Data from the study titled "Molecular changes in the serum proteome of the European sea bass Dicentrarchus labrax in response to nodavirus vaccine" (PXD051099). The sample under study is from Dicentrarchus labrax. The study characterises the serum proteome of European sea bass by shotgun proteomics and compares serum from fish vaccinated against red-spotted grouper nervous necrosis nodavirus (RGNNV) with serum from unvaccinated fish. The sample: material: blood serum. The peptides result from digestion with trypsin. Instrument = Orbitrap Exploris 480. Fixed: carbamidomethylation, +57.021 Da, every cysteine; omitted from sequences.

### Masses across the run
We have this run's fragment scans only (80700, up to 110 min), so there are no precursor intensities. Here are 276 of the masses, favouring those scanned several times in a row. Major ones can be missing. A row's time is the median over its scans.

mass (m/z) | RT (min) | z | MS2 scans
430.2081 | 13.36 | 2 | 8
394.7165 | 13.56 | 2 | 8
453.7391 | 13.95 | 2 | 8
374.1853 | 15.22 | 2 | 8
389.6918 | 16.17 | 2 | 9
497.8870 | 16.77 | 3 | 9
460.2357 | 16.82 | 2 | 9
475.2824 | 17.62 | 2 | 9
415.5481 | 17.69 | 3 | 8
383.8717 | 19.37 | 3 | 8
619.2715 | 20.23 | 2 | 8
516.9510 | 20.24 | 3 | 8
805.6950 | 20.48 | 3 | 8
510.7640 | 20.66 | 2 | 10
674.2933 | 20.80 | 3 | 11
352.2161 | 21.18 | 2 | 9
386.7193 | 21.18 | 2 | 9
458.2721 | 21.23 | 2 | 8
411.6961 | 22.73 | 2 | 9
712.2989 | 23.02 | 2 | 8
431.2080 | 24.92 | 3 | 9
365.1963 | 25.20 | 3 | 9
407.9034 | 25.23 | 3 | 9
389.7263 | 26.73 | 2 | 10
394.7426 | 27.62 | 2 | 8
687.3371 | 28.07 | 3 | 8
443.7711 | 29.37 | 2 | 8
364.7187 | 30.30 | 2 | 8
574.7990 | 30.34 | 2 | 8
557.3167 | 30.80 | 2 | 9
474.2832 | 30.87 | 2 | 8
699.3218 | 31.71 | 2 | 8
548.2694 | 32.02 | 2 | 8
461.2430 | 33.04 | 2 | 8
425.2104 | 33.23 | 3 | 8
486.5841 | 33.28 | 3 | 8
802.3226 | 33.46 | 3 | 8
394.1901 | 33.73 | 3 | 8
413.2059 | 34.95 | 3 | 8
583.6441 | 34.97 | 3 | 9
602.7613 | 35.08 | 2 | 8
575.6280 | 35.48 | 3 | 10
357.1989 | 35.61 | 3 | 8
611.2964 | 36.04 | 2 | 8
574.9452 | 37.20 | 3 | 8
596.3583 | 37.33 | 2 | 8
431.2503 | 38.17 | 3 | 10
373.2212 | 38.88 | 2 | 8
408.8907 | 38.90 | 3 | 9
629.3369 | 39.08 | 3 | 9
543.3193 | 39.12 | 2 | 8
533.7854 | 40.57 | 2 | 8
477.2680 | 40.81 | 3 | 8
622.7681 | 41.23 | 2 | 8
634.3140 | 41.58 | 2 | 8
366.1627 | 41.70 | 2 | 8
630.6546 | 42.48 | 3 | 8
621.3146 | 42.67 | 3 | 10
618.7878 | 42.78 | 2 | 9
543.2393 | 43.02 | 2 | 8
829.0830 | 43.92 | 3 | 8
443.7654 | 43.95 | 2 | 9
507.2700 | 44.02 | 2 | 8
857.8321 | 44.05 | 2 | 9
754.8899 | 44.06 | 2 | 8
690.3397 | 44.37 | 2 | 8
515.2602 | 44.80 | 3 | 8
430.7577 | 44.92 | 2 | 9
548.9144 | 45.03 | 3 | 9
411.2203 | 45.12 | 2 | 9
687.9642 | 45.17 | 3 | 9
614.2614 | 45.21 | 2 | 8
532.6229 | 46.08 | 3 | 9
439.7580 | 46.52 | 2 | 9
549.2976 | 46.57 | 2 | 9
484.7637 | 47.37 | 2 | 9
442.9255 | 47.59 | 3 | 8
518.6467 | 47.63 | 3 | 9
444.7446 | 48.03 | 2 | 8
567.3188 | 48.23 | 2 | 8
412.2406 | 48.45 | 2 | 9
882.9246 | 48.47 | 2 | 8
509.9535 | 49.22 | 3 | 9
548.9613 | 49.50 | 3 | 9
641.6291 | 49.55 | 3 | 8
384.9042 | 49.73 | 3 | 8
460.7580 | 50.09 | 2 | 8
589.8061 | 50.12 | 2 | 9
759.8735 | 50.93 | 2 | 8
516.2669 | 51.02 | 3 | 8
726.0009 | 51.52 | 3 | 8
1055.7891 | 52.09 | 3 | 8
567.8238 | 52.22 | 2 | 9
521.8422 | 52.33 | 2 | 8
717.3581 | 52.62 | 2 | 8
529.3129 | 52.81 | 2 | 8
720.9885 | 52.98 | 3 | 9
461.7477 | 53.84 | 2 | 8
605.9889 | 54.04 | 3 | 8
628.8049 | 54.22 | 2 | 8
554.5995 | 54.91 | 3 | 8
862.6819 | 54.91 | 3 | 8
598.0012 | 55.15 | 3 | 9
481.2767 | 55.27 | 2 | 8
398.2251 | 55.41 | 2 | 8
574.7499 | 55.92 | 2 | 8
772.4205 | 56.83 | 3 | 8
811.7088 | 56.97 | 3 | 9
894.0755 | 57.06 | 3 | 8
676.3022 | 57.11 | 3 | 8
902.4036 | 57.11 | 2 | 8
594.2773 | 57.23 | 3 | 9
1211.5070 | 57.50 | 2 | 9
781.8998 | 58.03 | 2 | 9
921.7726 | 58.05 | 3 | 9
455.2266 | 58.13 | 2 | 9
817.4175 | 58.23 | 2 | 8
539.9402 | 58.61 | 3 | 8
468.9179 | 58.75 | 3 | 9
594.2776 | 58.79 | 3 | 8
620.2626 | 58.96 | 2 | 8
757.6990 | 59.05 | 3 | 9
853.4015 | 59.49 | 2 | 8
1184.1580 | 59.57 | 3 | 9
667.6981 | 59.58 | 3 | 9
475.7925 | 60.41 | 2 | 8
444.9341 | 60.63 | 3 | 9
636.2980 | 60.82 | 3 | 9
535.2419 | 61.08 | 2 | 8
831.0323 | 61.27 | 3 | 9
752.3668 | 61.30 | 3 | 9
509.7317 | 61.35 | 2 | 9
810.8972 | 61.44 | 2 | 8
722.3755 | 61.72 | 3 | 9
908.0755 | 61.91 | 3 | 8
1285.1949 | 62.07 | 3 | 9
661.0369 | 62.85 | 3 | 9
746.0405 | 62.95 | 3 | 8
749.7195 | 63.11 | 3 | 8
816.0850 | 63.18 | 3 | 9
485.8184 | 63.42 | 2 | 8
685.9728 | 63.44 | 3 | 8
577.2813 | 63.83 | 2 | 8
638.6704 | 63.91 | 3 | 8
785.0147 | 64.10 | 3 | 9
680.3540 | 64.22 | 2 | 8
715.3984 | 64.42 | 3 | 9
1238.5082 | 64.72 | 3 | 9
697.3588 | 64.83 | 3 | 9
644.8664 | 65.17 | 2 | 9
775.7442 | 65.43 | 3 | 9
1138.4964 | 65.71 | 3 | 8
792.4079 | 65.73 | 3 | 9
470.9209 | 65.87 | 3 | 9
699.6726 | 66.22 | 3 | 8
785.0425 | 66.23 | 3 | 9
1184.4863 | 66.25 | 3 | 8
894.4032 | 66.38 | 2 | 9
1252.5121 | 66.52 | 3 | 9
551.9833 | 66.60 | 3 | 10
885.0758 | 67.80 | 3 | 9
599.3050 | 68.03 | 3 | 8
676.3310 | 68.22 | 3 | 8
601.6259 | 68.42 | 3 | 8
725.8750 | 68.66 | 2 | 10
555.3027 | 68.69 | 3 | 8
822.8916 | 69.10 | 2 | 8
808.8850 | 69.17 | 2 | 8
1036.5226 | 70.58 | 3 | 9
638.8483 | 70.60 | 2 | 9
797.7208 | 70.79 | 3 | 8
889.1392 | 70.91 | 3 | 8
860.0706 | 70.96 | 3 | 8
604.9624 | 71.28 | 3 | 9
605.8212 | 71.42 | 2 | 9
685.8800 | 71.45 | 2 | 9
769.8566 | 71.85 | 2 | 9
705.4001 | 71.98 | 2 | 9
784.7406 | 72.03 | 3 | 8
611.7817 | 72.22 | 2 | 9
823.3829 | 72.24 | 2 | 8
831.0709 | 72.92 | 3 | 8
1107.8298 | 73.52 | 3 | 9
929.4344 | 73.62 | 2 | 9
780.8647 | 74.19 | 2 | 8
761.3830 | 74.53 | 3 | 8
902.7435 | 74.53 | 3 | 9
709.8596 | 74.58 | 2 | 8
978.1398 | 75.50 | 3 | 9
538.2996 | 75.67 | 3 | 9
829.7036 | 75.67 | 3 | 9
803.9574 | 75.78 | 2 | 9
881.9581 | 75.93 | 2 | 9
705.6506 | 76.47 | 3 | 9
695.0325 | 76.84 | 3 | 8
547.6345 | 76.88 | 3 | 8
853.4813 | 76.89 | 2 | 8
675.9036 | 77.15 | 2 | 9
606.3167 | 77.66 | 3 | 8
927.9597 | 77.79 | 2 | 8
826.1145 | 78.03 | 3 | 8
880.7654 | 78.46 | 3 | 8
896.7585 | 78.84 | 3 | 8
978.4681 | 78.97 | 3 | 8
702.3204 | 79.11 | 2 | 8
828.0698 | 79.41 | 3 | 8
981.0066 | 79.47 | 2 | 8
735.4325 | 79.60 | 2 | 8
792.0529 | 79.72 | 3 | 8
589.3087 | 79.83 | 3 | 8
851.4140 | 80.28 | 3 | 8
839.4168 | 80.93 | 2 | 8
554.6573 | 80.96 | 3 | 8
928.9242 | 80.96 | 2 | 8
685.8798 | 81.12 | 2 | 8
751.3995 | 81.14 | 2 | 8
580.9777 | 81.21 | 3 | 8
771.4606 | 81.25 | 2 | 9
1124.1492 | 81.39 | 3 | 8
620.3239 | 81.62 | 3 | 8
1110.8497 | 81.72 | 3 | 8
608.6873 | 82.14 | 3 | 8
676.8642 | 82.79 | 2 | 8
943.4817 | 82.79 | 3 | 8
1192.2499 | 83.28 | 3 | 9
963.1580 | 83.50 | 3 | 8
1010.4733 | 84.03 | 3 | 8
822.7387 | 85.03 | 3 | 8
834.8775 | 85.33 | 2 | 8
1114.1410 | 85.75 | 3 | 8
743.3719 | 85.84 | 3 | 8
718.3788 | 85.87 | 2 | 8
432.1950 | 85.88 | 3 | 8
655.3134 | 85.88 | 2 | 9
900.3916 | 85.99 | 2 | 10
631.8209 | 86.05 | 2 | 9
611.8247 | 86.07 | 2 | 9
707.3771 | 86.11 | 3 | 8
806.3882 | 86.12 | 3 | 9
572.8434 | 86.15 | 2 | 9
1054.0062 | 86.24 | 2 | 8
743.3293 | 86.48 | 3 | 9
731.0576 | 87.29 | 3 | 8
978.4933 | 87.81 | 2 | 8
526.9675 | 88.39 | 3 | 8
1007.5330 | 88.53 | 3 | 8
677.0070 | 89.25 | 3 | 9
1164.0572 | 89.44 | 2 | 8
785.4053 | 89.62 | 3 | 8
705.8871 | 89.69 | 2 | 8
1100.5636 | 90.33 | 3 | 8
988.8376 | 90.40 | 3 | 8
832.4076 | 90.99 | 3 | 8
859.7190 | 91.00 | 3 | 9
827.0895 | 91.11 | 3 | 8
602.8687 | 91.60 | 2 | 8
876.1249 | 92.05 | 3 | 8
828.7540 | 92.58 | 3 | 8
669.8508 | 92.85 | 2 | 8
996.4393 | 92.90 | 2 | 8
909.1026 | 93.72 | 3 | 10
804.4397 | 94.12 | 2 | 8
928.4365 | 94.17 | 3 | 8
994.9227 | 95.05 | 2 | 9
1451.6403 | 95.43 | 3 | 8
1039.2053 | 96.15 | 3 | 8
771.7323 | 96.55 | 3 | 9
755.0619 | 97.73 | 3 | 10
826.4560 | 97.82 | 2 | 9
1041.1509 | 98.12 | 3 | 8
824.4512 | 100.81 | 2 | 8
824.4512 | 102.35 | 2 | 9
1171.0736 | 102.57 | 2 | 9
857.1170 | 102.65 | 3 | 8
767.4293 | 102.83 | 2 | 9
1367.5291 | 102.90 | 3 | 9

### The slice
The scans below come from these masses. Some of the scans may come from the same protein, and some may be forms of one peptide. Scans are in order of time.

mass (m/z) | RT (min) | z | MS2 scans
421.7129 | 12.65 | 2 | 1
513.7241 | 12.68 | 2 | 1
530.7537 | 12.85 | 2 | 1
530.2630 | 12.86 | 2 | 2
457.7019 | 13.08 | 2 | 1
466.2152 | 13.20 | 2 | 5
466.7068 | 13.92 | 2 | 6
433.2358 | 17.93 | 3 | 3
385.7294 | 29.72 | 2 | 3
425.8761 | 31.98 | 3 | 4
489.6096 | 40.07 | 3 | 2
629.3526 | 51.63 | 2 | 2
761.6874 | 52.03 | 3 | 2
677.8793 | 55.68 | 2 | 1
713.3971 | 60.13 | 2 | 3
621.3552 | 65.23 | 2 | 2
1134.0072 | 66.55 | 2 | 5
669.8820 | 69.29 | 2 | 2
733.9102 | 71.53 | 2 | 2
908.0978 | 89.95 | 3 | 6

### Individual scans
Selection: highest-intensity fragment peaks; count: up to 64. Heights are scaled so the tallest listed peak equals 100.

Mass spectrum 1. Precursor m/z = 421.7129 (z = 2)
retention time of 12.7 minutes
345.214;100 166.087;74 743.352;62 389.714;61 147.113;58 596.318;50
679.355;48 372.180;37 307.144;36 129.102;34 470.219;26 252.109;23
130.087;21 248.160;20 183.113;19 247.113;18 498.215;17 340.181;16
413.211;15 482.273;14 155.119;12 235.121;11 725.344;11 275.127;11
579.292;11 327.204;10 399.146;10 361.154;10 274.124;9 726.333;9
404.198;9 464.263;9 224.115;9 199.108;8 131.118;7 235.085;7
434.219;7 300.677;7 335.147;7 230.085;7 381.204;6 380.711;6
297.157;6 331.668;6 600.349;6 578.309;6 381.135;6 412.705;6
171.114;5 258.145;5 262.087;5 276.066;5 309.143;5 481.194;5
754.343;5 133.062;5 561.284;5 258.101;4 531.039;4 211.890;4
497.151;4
Rank 1: VM[+15.9949]NHPTK 99%
Source protein: Complement C3 (LOC127354389, A0A8C4HN87)
Fragment matches: y1-H2O+ 129.102; y1-NH3+ 130.087; y1+ 147.113; int(PT-CO) 171.114; b2-CH4SO+ 183.113; int(PT) 199.108; int(NH-CO) 224.115; int(HP) 235.121; b2+ 247.113; y2+ 248.160; int(NH) 252.109; int(M[+15.9949]N) 262.087; b3-CH4SO+ 297.157; y3-H2O+ 327.204; y6-CH4SO++ 340.181; y3+ 345.214; b3+ 361.154; y6++ 372.180; parent-CH4SO++ 389.714; int(M[+15.9949]NH) 399.146; parent-H2O++ 412.705; b4-CH4SO+ 434.219; y4-H2O+ 464.263; a4+ 470.219; y4+ 482.273; b4+ 498.215; y5-H2O+ 578.309; y5-NH3+ 579.292; y5+ 596.318; y6-CH4SO+ 679.355; y6-H2O+ 725.344; y6-NH3+ 726.333; y6+ 743.352

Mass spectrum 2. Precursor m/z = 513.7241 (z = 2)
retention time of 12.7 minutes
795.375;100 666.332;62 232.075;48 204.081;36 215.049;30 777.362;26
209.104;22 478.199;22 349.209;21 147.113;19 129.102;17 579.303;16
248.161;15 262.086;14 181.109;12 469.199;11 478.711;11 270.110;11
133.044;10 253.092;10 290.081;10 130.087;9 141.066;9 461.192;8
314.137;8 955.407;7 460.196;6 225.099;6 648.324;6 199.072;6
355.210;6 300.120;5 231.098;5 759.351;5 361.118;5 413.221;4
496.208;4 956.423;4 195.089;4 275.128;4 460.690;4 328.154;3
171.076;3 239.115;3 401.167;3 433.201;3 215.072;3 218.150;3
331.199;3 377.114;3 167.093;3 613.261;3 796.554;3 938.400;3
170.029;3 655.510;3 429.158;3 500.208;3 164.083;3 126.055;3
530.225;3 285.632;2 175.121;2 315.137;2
Rank 1: ACESTETTK 99%
Source protein: a variant or close relative of Complement C3 (LOC127354389, A0A8C4HN87)
Fragment matches: y1-H2O+ 129.102; y1-NH3+ 130.087; immonium C(cam) 133.044; y1+ 147.113; a2+ 204.081; int(TE) 231.098; b2+ 232.075; y2+ 248.161; int(CE-CO) 262.086; int(CE) 290.081; y3-H2O+ 331.199; y3+ 349.209; b3+ 361.118; int(CES) 377.114; y8-H2O++ 469.199; y5+ 579.303; y6-H2O+ 648.324; y6+ 666.332; y7-H2O+ 777.362; y7+ 795.375; y8+ 955.407

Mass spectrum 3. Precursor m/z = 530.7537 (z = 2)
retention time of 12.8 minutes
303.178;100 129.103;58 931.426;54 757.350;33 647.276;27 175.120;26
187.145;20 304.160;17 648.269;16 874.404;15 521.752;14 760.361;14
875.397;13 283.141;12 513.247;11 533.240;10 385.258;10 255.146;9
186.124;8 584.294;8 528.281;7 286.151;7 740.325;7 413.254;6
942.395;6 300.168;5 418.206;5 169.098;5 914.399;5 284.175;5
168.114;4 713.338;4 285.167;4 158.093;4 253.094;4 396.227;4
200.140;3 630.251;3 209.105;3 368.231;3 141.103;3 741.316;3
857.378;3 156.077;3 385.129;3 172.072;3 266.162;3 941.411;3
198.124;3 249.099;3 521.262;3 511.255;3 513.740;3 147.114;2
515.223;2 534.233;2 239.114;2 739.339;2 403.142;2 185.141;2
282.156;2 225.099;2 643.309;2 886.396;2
Rank 1: KGNIDNDQR via the M+1 peak 90%
Source protein: a variant or close relative of Complement C3 (LOC127354389, A0A8C4HN87)
Fragment matches: y1-NH3+ 158.093; b2-H2O+ 168.114; b2-NH3+ 169.098; int(GN) 172.072; y1+ 175.120; b2+ 186.124; b4-H2O++ 198.124; b3-H2O+ 282.156; b3-NH3+ 283.141; y2-H2O+ 285.167; y2-NH3+ 286.151; b3+ 300.168; y2+ 303.178; a4+ 385.258; b4-NH3+ 396.227; b4+ 413.254; y3+ 418.206; b5-NH3+ 511.255; y4-NH3+ 515.223; parent-H2O++ 521.262; parent-NH3++ 521.752; b5+ 528.281; y5-NH3+ 630.251; y5+ 647.276; b7-H2O+ 739.339; b7-NH3+ 740.325; b7+ 757.350; y6+ 760.361; y7-NH3+ 857.378; y7+ 874.404; y8-NH3+ 914.399; y8+ 931.426

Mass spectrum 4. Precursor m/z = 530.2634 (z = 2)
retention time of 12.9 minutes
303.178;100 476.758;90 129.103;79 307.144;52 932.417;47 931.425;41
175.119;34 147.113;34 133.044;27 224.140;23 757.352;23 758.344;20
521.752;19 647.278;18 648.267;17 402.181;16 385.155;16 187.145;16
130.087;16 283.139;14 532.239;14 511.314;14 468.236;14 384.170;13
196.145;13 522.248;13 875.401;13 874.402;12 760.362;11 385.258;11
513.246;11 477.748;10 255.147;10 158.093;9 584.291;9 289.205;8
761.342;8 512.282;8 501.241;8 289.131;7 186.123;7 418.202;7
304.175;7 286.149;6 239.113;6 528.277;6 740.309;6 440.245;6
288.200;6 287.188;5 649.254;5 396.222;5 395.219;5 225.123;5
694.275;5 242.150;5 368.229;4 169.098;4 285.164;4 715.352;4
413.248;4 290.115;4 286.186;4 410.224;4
Rank 1: KGNIDNDQR 99%
Source protein: a variant or close relative of Complement C3 (LOC127354389, A0A8C4HN87)
Fragment matches: y1-NH3+ 158.093; b2-NH3+ 169.098; y1+ 175.119; b2+ 186.123; b3-NH3+ 283.139; y2-NH3+ 286.149; y2+ 303.178; a4+ 385.258; b4-NH3+ 396.222; b4+ 413.248; y3+ 418.202; parent-NH3++ 521.752; b5+ 528.277; y4+ 532.239; y5+ 647.278; b7-NH3+ 740.309; b7+ 757.352; y6+ 760.362; y7+ 874.402; y7+ isotope 875.401; y8+ 931.425

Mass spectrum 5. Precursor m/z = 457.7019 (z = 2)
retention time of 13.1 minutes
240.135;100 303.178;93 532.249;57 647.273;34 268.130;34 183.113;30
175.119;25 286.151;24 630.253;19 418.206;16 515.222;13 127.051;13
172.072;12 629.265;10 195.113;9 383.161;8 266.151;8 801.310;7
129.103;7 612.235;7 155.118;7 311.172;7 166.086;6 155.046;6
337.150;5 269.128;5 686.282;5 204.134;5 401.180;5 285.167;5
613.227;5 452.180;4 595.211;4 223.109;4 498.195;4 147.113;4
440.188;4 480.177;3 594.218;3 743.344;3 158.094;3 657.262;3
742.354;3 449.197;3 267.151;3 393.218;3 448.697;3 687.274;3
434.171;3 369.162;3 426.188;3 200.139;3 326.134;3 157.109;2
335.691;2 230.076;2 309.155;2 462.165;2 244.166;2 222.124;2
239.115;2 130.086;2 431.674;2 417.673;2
Rank 1: unassigned

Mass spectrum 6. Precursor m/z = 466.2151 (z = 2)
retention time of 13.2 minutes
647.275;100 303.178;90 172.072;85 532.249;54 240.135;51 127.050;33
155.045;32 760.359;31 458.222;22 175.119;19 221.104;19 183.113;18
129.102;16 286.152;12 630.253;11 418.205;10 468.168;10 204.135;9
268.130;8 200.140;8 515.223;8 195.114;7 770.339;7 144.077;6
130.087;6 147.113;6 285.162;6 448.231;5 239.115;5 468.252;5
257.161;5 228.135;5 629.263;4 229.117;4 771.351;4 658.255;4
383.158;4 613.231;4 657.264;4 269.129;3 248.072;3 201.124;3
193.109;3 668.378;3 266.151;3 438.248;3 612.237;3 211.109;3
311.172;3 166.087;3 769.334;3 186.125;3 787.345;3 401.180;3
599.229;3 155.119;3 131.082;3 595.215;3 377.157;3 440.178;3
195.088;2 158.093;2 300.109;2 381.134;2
Against scan 4, this peptide measures about 128.10 Da lighter. The peaks in common include scan 4's y1+, y2+, y3+, y4+, y5+ and y6+.
Rank 1: GNIDNDQR 99%
Source protein: a variant or close relative of Complement C3 (LOC127354389, A0A8C4HN87)
Fragment matches: a2+ 144.077; b2-NH3+ 155.045; y1-NH3+ 158.093; b2+ 172.072; y1+ 175.119; int(NI-CO) 200.140; int(ID-CO) 201.124; int(NI) 228.135; int(ID) 229.117; a3+ 257.161; b3-NH3+ 268.130; y2-NH3+ 286.152; y2+ 303.178; b4-NH3+ 383.158; y3-NH3+ 401.180; y3+ 418.205; y4-NH3+ 515.223; y4+ 532.249; y5-NH3+ 630.253; y5+ 647.275; y6+ 760.359

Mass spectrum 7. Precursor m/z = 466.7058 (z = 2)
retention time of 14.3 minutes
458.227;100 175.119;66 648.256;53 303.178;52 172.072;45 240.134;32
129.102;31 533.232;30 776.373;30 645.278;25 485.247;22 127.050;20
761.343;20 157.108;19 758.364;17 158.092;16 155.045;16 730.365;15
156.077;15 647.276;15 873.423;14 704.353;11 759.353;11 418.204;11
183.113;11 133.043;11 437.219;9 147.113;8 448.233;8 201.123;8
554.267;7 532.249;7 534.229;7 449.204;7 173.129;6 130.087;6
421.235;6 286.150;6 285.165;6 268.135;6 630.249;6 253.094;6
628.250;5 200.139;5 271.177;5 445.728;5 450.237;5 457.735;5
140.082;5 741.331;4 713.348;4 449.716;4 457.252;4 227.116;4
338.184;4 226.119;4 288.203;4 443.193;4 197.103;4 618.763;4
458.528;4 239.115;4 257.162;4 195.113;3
Compared with scan 6, the neutral mass is about 0.98 Da heavier. Recurring here: scan 6's b2+, y1+, y2+ and y3+. Shifted by that mass: scan 6's y4+ to 533.232, y5+ to 648.256, y6+ to 761.343.
Rank 1: GNIDN[+0.9840]DQR 98%
Source protein: a variant or close relative of Complement C3 (LOC127354389, A0A8C4HN87)
Fragment matches: b2-NH3+ 155.045; y1-H2O+ 157.108; y1-NH3+ 158.092; b2+ 172.072; y1+ 175.119; a3+ 257.162; y2-H2O+ 285.165; y2-NH3+ 286.150; y2+ 303.178; y3+ 418.204; y4+ 533.232; y5+ 648.256; y6+ 761.343

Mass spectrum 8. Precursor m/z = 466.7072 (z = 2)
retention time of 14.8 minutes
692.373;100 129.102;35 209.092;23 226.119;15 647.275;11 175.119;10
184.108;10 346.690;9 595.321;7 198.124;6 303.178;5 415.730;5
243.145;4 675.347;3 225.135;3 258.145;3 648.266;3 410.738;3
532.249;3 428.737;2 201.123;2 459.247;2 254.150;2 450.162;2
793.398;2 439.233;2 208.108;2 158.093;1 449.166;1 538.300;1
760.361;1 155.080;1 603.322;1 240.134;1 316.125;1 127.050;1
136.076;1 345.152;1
Compared with scan 6, this peptide measures about 0.98 Da heavier. The peaks in common include scan 6's y1+, y2+, y4+, y5+ and y6+.
Rank 1: GN[+0.9840]IDNDQR 90%
Source protein: a variant or close relative of Complement C3 (LOC127354389, A0A8C4HN87)
Fragment matches: y1-NH3+ 158.093; y1+ 175.119; a3+ 258.145; y2+ 303.178; y4+ 532.249; y5+ 647.275; y6+ 760.361

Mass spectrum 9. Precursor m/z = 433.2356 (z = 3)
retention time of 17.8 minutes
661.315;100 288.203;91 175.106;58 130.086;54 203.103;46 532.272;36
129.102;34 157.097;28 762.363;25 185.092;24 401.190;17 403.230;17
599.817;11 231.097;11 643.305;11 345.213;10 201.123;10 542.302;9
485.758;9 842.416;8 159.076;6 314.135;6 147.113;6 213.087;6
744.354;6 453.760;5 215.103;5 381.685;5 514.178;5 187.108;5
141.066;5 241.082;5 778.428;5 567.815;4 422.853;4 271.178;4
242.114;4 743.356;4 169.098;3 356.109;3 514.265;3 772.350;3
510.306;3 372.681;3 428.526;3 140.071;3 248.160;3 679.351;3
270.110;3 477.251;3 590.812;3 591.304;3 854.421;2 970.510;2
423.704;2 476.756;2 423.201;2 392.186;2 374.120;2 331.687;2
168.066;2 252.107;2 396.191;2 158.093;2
Relative to scan 1, the neutral mass is about 455.27 Da heavier. Recurring here: scan 1's y1+, y2+, y3+ and y6+. Shifted by that mass, divided by the ion's charge: that scan's y6++ to 599.817 (y10++ here).
Rank 1: VDIKVM[+15.9949]NHPTK 99%
Source protein: Complement C3 (LOC127354389, A0A8C4HN87)
Fragment matches: y1-H2O+ 129.102; y1-NH3+ 130.086; y1+ 147.113; a2+ 187.108; b2+ 215.103; y2+ 248.160; y3+ 345.213; y8-CH4SO++ 453.760; y8-H2O++ 476.756; b8++ 477.251; y8++ 485.758; y9-CH4SO++ 510.306; y9++ 542.302; y10-CH4SO++ 567.815; y10-H2O++ 590.812; y10-NH3++ 591.304; y10++ 599.817; y6-CH4SO+ 679.351; y6+ 743.356; y7+ 842.416; y8+ 970.510
Likely co-fragmented peptide: TTEEDLR/2 at m/z 432.21, with b2+ 203.103; y2+ 288.203; y3+ 403.230; y4+ 532.272; y5+ 661.315; y6+ 762.363

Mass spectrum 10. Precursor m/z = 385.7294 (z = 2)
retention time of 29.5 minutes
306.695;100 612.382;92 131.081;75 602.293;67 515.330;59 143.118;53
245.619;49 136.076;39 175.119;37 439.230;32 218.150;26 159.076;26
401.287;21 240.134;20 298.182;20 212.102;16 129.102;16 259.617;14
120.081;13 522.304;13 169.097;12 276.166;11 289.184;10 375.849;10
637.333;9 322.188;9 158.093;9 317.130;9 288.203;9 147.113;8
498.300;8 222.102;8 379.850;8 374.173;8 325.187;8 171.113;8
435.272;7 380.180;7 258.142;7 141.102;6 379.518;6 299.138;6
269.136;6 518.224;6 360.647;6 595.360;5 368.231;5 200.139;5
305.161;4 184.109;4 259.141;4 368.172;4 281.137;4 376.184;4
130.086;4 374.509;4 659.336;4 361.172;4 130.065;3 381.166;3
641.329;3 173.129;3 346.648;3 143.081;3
Rank 1: SAPNLLR 85%
Source protein: Complement C3 (LOC127354389, A0A8C4HN87)
Fragment matches: a2+ 131.081; int(AP-CO) 141.102; y1-NH3+ 158.093; b2+ 159.076; int(AP) 169.097; y1+ 175.119; int(PN-CO) 184.109; int(PN) 212.102; y2+ 288.203; y5-NH3++ 298.182; y5++ 306.695; int(PNL) 325.187; y3+ 401.287; y4-NH3+ 498.300; y4+ 515.330; y5-NH3+ 595.360; y5+ 612.382

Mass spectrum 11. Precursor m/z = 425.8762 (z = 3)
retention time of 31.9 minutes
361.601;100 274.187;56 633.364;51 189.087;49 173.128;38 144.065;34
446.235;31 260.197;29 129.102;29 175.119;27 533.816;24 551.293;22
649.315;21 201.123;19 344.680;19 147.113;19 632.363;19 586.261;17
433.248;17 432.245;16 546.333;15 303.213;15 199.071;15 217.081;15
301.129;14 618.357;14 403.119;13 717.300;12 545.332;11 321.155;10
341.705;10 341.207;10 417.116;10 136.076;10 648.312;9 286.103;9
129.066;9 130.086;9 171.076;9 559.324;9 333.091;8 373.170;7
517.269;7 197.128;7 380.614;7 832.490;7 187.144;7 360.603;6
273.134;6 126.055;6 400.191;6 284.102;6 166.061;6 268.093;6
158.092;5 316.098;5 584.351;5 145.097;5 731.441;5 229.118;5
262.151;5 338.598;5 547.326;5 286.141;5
Rank 1: no peptide assigned

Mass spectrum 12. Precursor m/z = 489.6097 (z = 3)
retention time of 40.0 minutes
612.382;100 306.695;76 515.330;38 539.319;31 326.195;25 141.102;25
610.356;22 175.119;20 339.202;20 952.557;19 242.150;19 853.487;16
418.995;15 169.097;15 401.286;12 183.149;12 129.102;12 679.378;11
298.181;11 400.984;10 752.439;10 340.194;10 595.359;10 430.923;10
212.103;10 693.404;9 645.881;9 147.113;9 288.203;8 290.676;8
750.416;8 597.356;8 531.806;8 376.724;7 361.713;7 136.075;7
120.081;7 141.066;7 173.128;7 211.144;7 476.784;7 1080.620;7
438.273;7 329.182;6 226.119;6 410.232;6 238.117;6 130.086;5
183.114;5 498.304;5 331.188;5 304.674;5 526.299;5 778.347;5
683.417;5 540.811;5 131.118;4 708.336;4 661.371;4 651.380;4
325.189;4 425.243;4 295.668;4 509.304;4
Against scan 10, the neutral mass is about 696.36 Da heavier. The peaks in common include that scan's y1+, y2+, y3+, y4+, y5+ and y5++.
Rank 1: GAPLQVMSAPNLLR 99%
Source protein: Complement C3 (LOC127354389, A0A8C4HN87)
Fragment matches: int(AP-CO) 141.102; int(AP) 169.097; y1+ 175.119; int(PL-CO) 183.149; int(PL) 211.144; int(PN) 212.103; b3+ 226.119; int(LQ) 242.150; y2+ 288.203; y5-NH3++ 298.181; y5++ 306.695; int(PNL) 325.189; b4+ 339.202; y7-H2O++ 376.724; y3+ 401.286; int(PLQV) 438.273; y4-NH3+ 498.304; y4+ 515.330; y5-NH3+ 595.359; y5+ 612.382; y12-NH3++ 661.371; y6+ 683.417; y7-H2O+ 752.439

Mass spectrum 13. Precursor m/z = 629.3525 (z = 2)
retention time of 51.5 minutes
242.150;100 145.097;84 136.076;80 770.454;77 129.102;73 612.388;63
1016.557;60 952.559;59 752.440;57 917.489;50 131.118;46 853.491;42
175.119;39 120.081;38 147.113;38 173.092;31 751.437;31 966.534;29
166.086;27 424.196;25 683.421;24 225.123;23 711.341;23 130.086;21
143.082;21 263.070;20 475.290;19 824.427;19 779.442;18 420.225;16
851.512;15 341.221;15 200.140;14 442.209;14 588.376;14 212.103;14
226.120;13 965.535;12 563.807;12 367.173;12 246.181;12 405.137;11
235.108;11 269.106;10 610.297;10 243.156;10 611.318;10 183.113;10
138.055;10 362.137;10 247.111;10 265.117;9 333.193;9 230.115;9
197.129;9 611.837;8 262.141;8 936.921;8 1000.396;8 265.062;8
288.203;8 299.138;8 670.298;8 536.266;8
Against scan 12, the neutral mass is about 209.12 Da lighter. Recurring here: that scan's y1+, y2+, y5+ and y6+.
Rank 1: LQVM[+15.9949]SAPNLLR 99%
Source protein: Complement C3 (LOC127354389, A0A8C4HN87)
Fragment matches: y1+ 175.119; b2-NH3+ 225.123; b2+ 242.150; y2+ 288.203; b3+ 341.221; y10-H2O++ 563.807; y5+ 612.388; y6+ 683.421; y7-H2O+ 752.440; y7+ 770.454; y8-CH4SO+ 853.491; y8+ 917.489; y9-CH4SO+ 952.559; y9+ 1016.557

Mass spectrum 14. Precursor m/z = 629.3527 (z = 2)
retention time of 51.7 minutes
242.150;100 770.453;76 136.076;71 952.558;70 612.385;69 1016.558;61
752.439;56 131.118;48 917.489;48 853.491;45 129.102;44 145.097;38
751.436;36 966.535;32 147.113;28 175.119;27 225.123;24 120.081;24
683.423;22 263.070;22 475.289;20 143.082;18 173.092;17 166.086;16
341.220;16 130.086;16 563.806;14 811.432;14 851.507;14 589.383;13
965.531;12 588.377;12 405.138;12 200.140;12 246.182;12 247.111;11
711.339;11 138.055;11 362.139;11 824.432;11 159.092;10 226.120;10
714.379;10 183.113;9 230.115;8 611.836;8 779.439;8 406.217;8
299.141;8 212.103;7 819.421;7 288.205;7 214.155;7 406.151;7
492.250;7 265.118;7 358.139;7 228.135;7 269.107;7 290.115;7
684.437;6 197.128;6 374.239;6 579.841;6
Same precursor as scan 13 and at about the same time. Shared peaks include scan 13's b3+, y1+, y2+, y5+, y6+, y7+, y8+ and y9+.
Rank 1: LQVM[+15.9949]SAPNLLR 99%
Source protein: Complement C3 (LOC127354389, A0A8C4HN87)
Fragment matches: y1+ 175.119; a2+ 214.155; b2-NH3+ 225.123; b2+ 242.150; y2+ 288.205; b3+ 341.220; y10-H2O++ 563.806; y5+ 612.385; y6+ 683.423; y7-H2O+ 752.439; y7+ 770.453; y8-CH4SO+ 853.491; y8+ 917.489; y9-CH4SO+ 952.558; y9+ 1016.558

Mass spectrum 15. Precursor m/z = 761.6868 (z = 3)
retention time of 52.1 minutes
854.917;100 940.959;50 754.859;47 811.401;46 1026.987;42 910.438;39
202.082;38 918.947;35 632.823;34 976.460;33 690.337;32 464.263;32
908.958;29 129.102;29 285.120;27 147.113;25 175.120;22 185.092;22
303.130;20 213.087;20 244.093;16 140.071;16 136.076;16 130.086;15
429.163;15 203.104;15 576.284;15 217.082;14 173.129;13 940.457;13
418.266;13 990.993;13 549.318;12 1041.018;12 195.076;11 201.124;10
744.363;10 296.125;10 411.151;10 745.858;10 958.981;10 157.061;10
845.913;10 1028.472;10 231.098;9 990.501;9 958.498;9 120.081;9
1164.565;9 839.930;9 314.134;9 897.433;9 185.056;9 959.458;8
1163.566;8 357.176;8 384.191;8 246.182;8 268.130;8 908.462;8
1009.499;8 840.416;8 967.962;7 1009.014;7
Rank 1: unknown

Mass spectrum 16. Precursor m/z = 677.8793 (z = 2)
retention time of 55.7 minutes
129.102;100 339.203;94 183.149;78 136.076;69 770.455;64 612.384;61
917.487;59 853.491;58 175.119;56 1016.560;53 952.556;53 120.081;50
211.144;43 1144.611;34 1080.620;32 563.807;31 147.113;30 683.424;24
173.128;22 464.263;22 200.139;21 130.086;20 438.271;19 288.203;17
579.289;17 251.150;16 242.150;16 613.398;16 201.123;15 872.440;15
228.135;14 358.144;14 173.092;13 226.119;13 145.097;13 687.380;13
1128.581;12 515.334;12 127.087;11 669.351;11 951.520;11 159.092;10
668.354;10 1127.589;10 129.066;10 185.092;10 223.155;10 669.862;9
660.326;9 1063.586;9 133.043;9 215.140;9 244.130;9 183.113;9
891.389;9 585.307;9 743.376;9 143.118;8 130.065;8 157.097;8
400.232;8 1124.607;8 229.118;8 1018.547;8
Relative to scan 14, the neutral mass is about 97.05 Da heavier. The peaks in common include scan 14's y1+, y2+, y5+, y6+, y7+, y8+ and y9+. Moved by the same mass: that scan's b2+ to 339.203 (b3+ here), b3+ to 438.271 (b4+ here).
Rank 1: PLQVM[+15.9949]SAPNLLR 99%
Source protein: Complement C3 (LOC127354389, A0A8C4HN87)
Fragment matches: y1+ 175.119; a2+ 183.149; int(QV-CO) 200.139; b2+ 211.144; int(QV) 228.135; int(LQ) 242.150; y2+ 288.203; b3+ 339.203; b4+ 438.271; y4+ 515.334; y10-H2O++ 563.807; b5+ 585.307; y5+ 612.384; y6+ 683.424; b7+ 743.376; y7+ 770.455; y8-CH4SO+ 853.491; y8+ 917.487; y9-CH4SO+ 952.556; y9+ 1016.560; y10-CH4SO+ 1080.620; y10-NH3+ 1127.589; y10+ 1144.611

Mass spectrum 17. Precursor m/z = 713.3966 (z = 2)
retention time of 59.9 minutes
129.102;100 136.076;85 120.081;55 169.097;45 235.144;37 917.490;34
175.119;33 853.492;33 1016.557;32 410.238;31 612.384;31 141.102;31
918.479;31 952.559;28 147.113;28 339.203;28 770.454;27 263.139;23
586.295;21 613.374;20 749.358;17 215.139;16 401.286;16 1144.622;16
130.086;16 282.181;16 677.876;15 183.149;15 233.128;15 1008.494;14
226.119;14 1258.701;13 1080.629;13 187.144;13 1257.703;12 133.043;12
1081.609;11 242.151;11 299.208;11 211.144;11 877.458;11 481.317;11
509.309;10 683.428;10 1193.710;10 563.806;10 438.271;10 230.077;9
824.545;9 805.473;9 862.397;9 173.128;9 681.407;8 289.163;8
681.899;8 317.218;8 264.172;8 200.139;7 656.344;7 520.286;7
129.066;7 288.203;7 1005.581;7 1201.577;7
Compared with scan 16, this peptide measures about 71.03 Da heavier. The peaks in common include that scan's y1+, y2+, y5+, y6+, y7+, y8+, y9+ and y10+. Shifted by that mass: scan 16's b2+ to 282.181 (b3+ here), b3+ to 410.238 (b4+ here), b4+ to 509.309 (b5+ here), b5+ to 656.344 (b6+ here).
Rank 1: APLQVM[+15.9949]SAPNLLR 99%
Source protein: Complement C3 (LOC127354389, A0A8C4HN87)
Fragment matches: a2+ 141.102; b2+ 169.097; y1+ 175.119; b3-H2O+ 264.172; b3+ 282.181; y2+ 288.203; int(PLQ) 339.203; y3+ 401.286; b4+ 410.238; int(PLQV) 438.271; a5+ 481.317; b5+ 509.309; y10-H2O++ 563.806; y5+ 612.384; b6+ 656.344; y12++ 677.876; y6+ 683.428; y7+ 770.454; y8-CH4SO+ 853.492; y8+ 917.490; y9-CH4SO+ 952.559; b10-NH3+ 1008.494; y9+ 1016.557; y10+ 1144.622; y11+ 1257.703; y11+ isotope 1258.701

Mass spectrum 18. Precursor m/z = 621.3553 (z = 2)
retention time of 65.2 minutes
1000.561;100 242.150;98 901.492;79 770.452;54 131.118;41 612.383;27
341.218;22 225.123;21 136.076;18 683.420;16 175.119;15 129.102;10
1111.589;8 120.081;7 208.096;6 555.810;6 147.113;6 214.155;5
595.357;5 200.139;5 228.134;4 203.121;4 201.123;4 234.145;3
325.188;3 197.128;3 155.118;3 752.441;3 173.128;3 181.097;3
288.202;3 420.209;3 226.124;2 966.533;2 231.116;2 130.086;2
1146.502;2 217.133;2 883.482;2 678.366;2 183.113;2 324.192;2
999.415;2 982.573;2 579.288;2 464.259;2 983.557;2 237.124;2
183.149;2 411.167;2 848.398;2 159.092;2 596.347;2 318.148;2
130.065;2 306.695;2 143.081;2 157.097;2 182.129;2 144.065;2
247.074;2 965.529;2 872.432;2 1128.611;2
Compared with scan 13, the neutral mass is about 15.99 Da lighter. Shared peaks include scan 13's b2+, b3+, y1+, y2+, y5+, y6+ and y7+. Shifted by that mass: that scan's y8+ to 901.492, y9+ to 1000.561.
Rank 1: LQVMSAPNLLR 99%
Source protein: Complement C3 (LOC127354389, A0A8C4HN87)
Fragment matches: y1+ 175.119; int(QV-CO) 200.139; int(VM-CO) 203.121; a2+ 214.155; b2-NH3+ 225.123; int(QV) 228.134; int(VM) 231.116; b2+ 242.150; y2+ 288.202; y5++ 306.695; int(VMS) 318.148; b3-NH3+ 324.192; int(PNL) 325.188; b3+ 341.218; y10-H2O++ 555.810; y5-NH3+ 595.357; y5+ 612.383; y6+ 683.420; y7-H2O+ 752.441; y7+ 770.452; y8-H2O+ 883.482; y8+ 901.492; y9+ 1000.561; y10-NH3+ 1111.589; y10+ 1128.611

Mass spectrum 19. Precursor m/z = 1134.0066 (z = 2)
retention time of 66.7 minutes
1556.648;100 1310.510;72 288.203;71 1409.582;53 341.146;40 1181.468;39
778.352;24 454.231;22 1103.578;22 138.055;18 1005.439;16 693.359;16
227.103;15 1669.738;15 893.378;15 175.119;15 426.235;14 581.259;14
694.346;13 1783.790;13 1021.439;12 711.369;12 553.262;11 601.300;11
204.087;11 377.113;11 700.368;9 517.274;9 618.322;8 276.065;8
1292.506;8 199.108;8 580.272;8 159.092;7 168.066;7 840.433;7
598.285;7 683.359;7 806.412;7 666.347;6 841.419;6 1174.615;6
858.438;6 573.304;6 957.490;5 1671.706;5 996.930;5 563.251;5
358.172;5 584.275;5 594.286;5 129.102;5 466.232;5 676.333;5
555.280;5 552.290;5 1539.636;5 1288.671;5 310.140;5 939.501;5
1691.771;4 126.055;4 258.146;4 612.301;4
Rank 1: VGTPENIFVECQDCTGGDIR 99%
Source protein: Complement C3 (LOC127354389, A0A8C4HN87)
Fragment matches: a2+ 129.102; y1+ 175.119; int(TP) 199.108; int(PE) 227.103; b3+ 258.146; int(DC) 276.065; y2+ 288.203; int(PEN) 341.146; int(DCT) 377.113; int(PENI) 454.231; b5-H2O+ 466.232; y5+ 517.274; b6-H2O+ 580.272; b6-NH3+ 581.259; b6+ 598.285; y6-NH3+ 601.300; y6+ 618.322; b7-H2O+ 693.359; b7-NH3+ 694.346; int(PENIFV) 700.368; b7+ 711.369; y7+ 778.352; b8-H2O+ 840.433; b8+ 858.438; y8+ 893.378; b9-H2O+ 939.501; y17-NH3++ 996.930; y17++ 1005.439; y9+ 1021.439; y10+ 1181.468; y11-H2O+ 1292.506; y11+ 1310.510; y12+ 1409.582; y13-NH3+ 1539.636; y13+ 1556.648; y14+ 1669.738; y15+ 1783.790

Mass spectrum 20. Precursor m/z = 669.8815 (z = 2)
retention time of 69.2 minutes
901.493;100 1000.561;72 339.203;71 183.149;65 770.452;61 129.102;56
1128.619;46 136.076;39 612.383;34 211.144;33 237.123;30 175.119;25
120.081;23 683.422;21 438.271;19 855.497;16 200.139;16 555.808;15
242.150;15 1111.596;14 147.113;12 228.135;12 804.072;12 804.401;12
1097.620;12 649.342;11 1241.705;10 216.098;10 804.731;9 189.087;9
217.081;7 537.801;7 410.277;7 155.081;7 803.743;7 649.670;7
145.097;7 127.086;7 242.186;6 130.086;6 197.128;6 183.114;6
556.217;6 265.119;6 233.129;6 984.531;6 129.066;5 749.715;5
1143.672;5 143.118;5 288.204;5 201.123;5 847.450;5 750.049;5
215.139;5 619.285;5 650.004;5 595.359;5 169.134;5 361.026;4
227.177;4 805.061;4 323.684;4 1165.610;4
Relative to scan 16, this peptide measures about 16.00 Da lighter. The peaks in common include that scan's b2+, b3+, b4+, y1+, y2+, y5+, y6+ and y7+. Moved by the same mass: that scan's y8+ to 901.493, y9+ to 1000.561, y10+ to 1128.619.
Rank 1: PLQVMSAPNLLR 99%
Source protein: Complement C3 (LOC127354389, A0A8C4HN87)
Fragment matches: y1+ 175.119; a2+ 183.149; int(QV-CO) 200.139; b2+ 211.144; int(LL) 227.177; int(QV) 228.135; int(LQ) 242.150; y2+ 288.204; b3+ 339.203; a4+ 410.277; b4+ 438.271; y10-H2O++ 555.808; y5-NH3+ 595.359; y5+ 612.383; y6+ 683.422; y7+ 770.452; y8+ 901.493; y9+ 1000.561; y10-NH3+ 1111.596; y10+ 1128.619; y11+ 1241.705

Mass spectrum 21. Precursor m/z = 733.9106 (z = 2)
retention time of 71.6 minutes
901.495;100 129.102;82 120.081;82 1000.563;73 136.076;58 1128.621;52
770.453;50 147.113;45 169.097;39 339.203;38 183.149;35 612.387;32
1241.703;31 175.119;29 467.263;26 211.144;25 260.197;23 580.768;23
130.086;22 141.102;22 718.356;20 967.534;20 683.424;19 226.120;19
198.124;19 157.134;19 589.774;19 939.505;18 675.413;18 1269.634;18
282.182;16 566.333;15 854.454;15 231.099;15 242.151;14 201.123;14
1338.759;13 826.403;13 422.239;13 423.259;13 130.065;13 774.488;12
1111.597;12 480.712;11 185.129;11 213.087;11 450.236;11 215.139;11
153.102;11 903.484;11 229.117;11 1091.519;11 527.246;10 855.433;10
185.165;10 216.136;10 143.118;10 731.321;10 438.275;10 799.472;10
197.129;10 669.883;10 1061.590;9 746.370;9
The same neutral mass as scan 12, at another charge, but 32 min later. Shared peaks include scan 12's b3+, b4+, y1+, y5+ and y6+.
Rank 1: GAPLQVMSAPNLLR 99%
Source protein: Complement C3 (LOC127354389, A0A8C4HN87)
Fragment matches: y1+ 175.119; a3+ 198.124; b3+ 226.120; int(APL) 282.182; b4+ 339.203; int(PLQV) 438.275; b5-NH3+ 450.236; b5+ 467.263; b6+ 566.333; y5+ 612.387; y12++ 669.883; y6+ 683.424; y7+ 770.453; y8+ 901.495; y9+ 1000.563; y10-NH3+ 1111.597; y10+ 1128.621; y11+ 1241.703; y12+ 1338.759

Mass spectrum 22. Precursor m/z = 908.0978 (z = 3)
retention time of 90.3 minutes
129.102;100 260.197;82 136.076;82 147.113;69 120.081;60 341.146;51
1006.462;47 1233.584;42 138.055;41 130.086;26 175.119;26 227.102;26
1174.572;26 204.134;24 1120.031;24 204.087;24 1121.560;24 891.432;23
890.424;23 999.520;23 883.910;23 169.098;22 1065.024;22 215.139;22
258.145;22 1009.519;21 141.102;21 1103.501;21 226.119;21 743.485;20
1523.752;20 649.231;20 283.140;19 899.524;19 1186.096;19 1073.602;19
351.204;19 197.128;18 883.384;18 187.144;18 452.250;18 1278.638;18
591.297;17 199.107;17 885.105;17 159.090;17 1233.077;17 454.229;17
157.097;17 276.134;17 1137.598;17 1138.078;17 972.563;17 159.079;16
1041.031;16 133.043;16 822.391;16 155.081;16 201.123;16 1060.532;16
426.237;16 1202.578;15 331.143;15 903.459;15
Compared with scan 19, this peptide measures about 455.27 Da heavier. Recurring here: scan 19's b3+. Moved by the same mass, divided by the ion's charge: scan 19's y2+ to 743.485 (y6+ here), y5+ to 972.563 (y9+ here), y6+ to 1073.602 (y10+ here), y17++ to 1233.077 (y21++ here).
Rank 1: VGTPENIFVECQDCTGGDIRVDIK 90%
Source protein: Complement C3 (LOC127354389, A0A8C4HN87)
Fragment matches: immonium F 120.081; a2+ 129.102; y1-NH3+ 130.086; immonium C(cam) 133.043; y1+ 147.113; b2+ 157.097; b3+ 258.145; y2+ 260.197; int(PEN) 341.146; int(PENI) 454.229; y6+ 743.485; y21+++ 822.391; y15++ 883.384; y9+ 972.563; y17++ 1006.462; y10+ 1073.602; y19++ 1120.031; y21++ 1233.077; y21++ isotope 1233.584
Likely co-fragmented peptide: APGQELMFDLVASNNKEEVSLTFGK/3 at m/z 908.79, with b2+ 169.098; y2+ 204.134; b3+ 226.119; y3+ 351.204; y4+ 452.250; y9+ 1009.519

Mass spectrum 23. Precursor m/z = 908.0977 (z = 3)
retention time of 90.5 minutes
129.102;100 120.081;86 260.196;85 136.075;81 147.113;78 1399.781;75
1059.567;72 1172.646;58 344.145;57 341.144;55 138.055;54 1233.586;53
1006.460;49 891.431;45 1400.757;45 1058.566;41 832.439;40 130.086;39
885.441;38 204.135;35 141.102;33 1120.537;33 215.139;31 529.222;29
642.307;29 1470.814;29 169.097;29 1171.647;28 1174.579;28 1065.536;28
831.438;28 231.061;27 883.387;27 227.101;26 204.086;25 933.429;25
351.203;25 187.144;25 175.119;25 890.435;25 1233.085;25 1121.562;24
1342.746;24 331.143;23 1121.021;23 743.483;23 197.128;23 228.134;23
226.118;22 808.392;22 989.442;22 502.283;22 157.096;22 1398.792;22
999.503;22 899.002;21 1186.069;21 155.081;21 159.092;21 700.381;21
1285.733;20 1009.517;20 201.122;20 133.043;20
Same precursor as scan 22 and at about the same time. Shared peaks include scan 22's b2+, y1+, y2+, y6+, y15++, y17++ and y21++.
Rank 1: VGTPENIFVECQDCTGGDIRVDIK 90%
Source protein: Complement C3 (LOC127354389, A0A8C4HN87)
Fragment matches: immonium F 120.081; a2+ 129.102; y1-NH3+ 130.086; immonium C(cam) 133.043; y1+ 147.113; b2+ 157.096; y2+ 260.196; int(PEN) 341.144; y6+ 743.483; y15++ 883.387; y17++ 1006.460; y21++ 1233.085; y21++ isotope 1233.586
Likely co-fragmented peptide: APGQELMFDLVASNNKEEVSLTFGK/3 at m/z 908.79, with b2+ 169.097; y2+ 204.135; b3+ 226.118; y3+ 351.203; b9+ 989.442; y9+ 1009.517

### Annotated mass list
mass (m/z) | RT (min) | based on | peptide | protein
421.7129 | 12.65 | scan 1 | VM[+15.9949]NHPTK | Complement C3 (A0A8C4HN87)
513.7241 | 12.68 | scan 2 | ACESTETTK | a variant or close relative of Complement C3 (A0A8C4HN87)
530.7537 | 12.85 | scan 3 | KGNIDNDQR via the M+1 peak | a variant or close relative of Complement C3 (A0A8C4HN87)
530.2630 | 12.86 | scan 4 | KGNIDNDQR | a variant or close relative of Complement C3 (A0A8C4HN87)
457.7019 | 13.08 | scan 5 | no label | -
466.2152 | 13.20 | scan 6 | GNIDNDQR | a variant or close relative of Complement C3 (A0A8C4HN87)
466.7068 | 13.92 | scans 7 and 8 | GNIDN[+0.9840]DQR | a variant or close relative of Complement C3 (A0A8C4HN87)
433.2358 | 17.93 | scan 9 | VDIKVM[+15.9949]NHPTK | Complement C3 (A0A8C4HN87)
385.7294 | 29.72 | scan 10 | SAPNLLR | Complement C3 (A0A8C4HN87)
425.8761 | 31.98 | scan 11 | no label | -
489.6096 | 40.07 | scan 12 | GAPLQVMSAPNLLR | Complement C3 (A0A8C4HN87)
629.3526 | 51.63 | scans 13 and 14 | LQVM[+15.9949]SAPNLLR | Complement C3 (A0A8C4HN87)
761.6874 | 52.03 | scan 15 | no label | -
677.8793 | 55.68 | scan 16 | PLQVM[+15.9949]SAPNLLR | Complement C3 (A0A8C4HN87)
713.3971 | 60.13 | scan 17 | APLQVM[+15.9949]SAPNLLR | Complement C3 (A0A8C4HN87)
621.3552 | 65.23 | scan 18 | LQVMSAPNLLR | Complement C3 (A0A8C4HN87)
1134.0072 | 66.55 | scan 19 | VGTPENIFVECQDCTGGDIR | Complement C3 (A0A8C4HN87)
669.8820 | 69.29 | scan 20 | PLQVMSAPNLLR | Complement C3 (A0A8C4HN87)
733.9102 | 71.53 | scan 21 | GAPLQVMSAPNLLR | Complement C3 (A0A8C4HN87)
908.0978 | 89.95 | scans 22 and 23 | VGTPENIFVECQDCTGGDIRVDIK | Complement C3 (A0A8C4HN87)

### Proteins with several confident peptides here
- Scans 1, 2, 3, 4, 6, 7, 8, 9, 10, 12, 13, 14, 16, 17, 18, 19, 20, 21, 22 and 23: 12 peptides of Complement C3 (LOC127354389, A0A8C4HN87) or of its close relatives.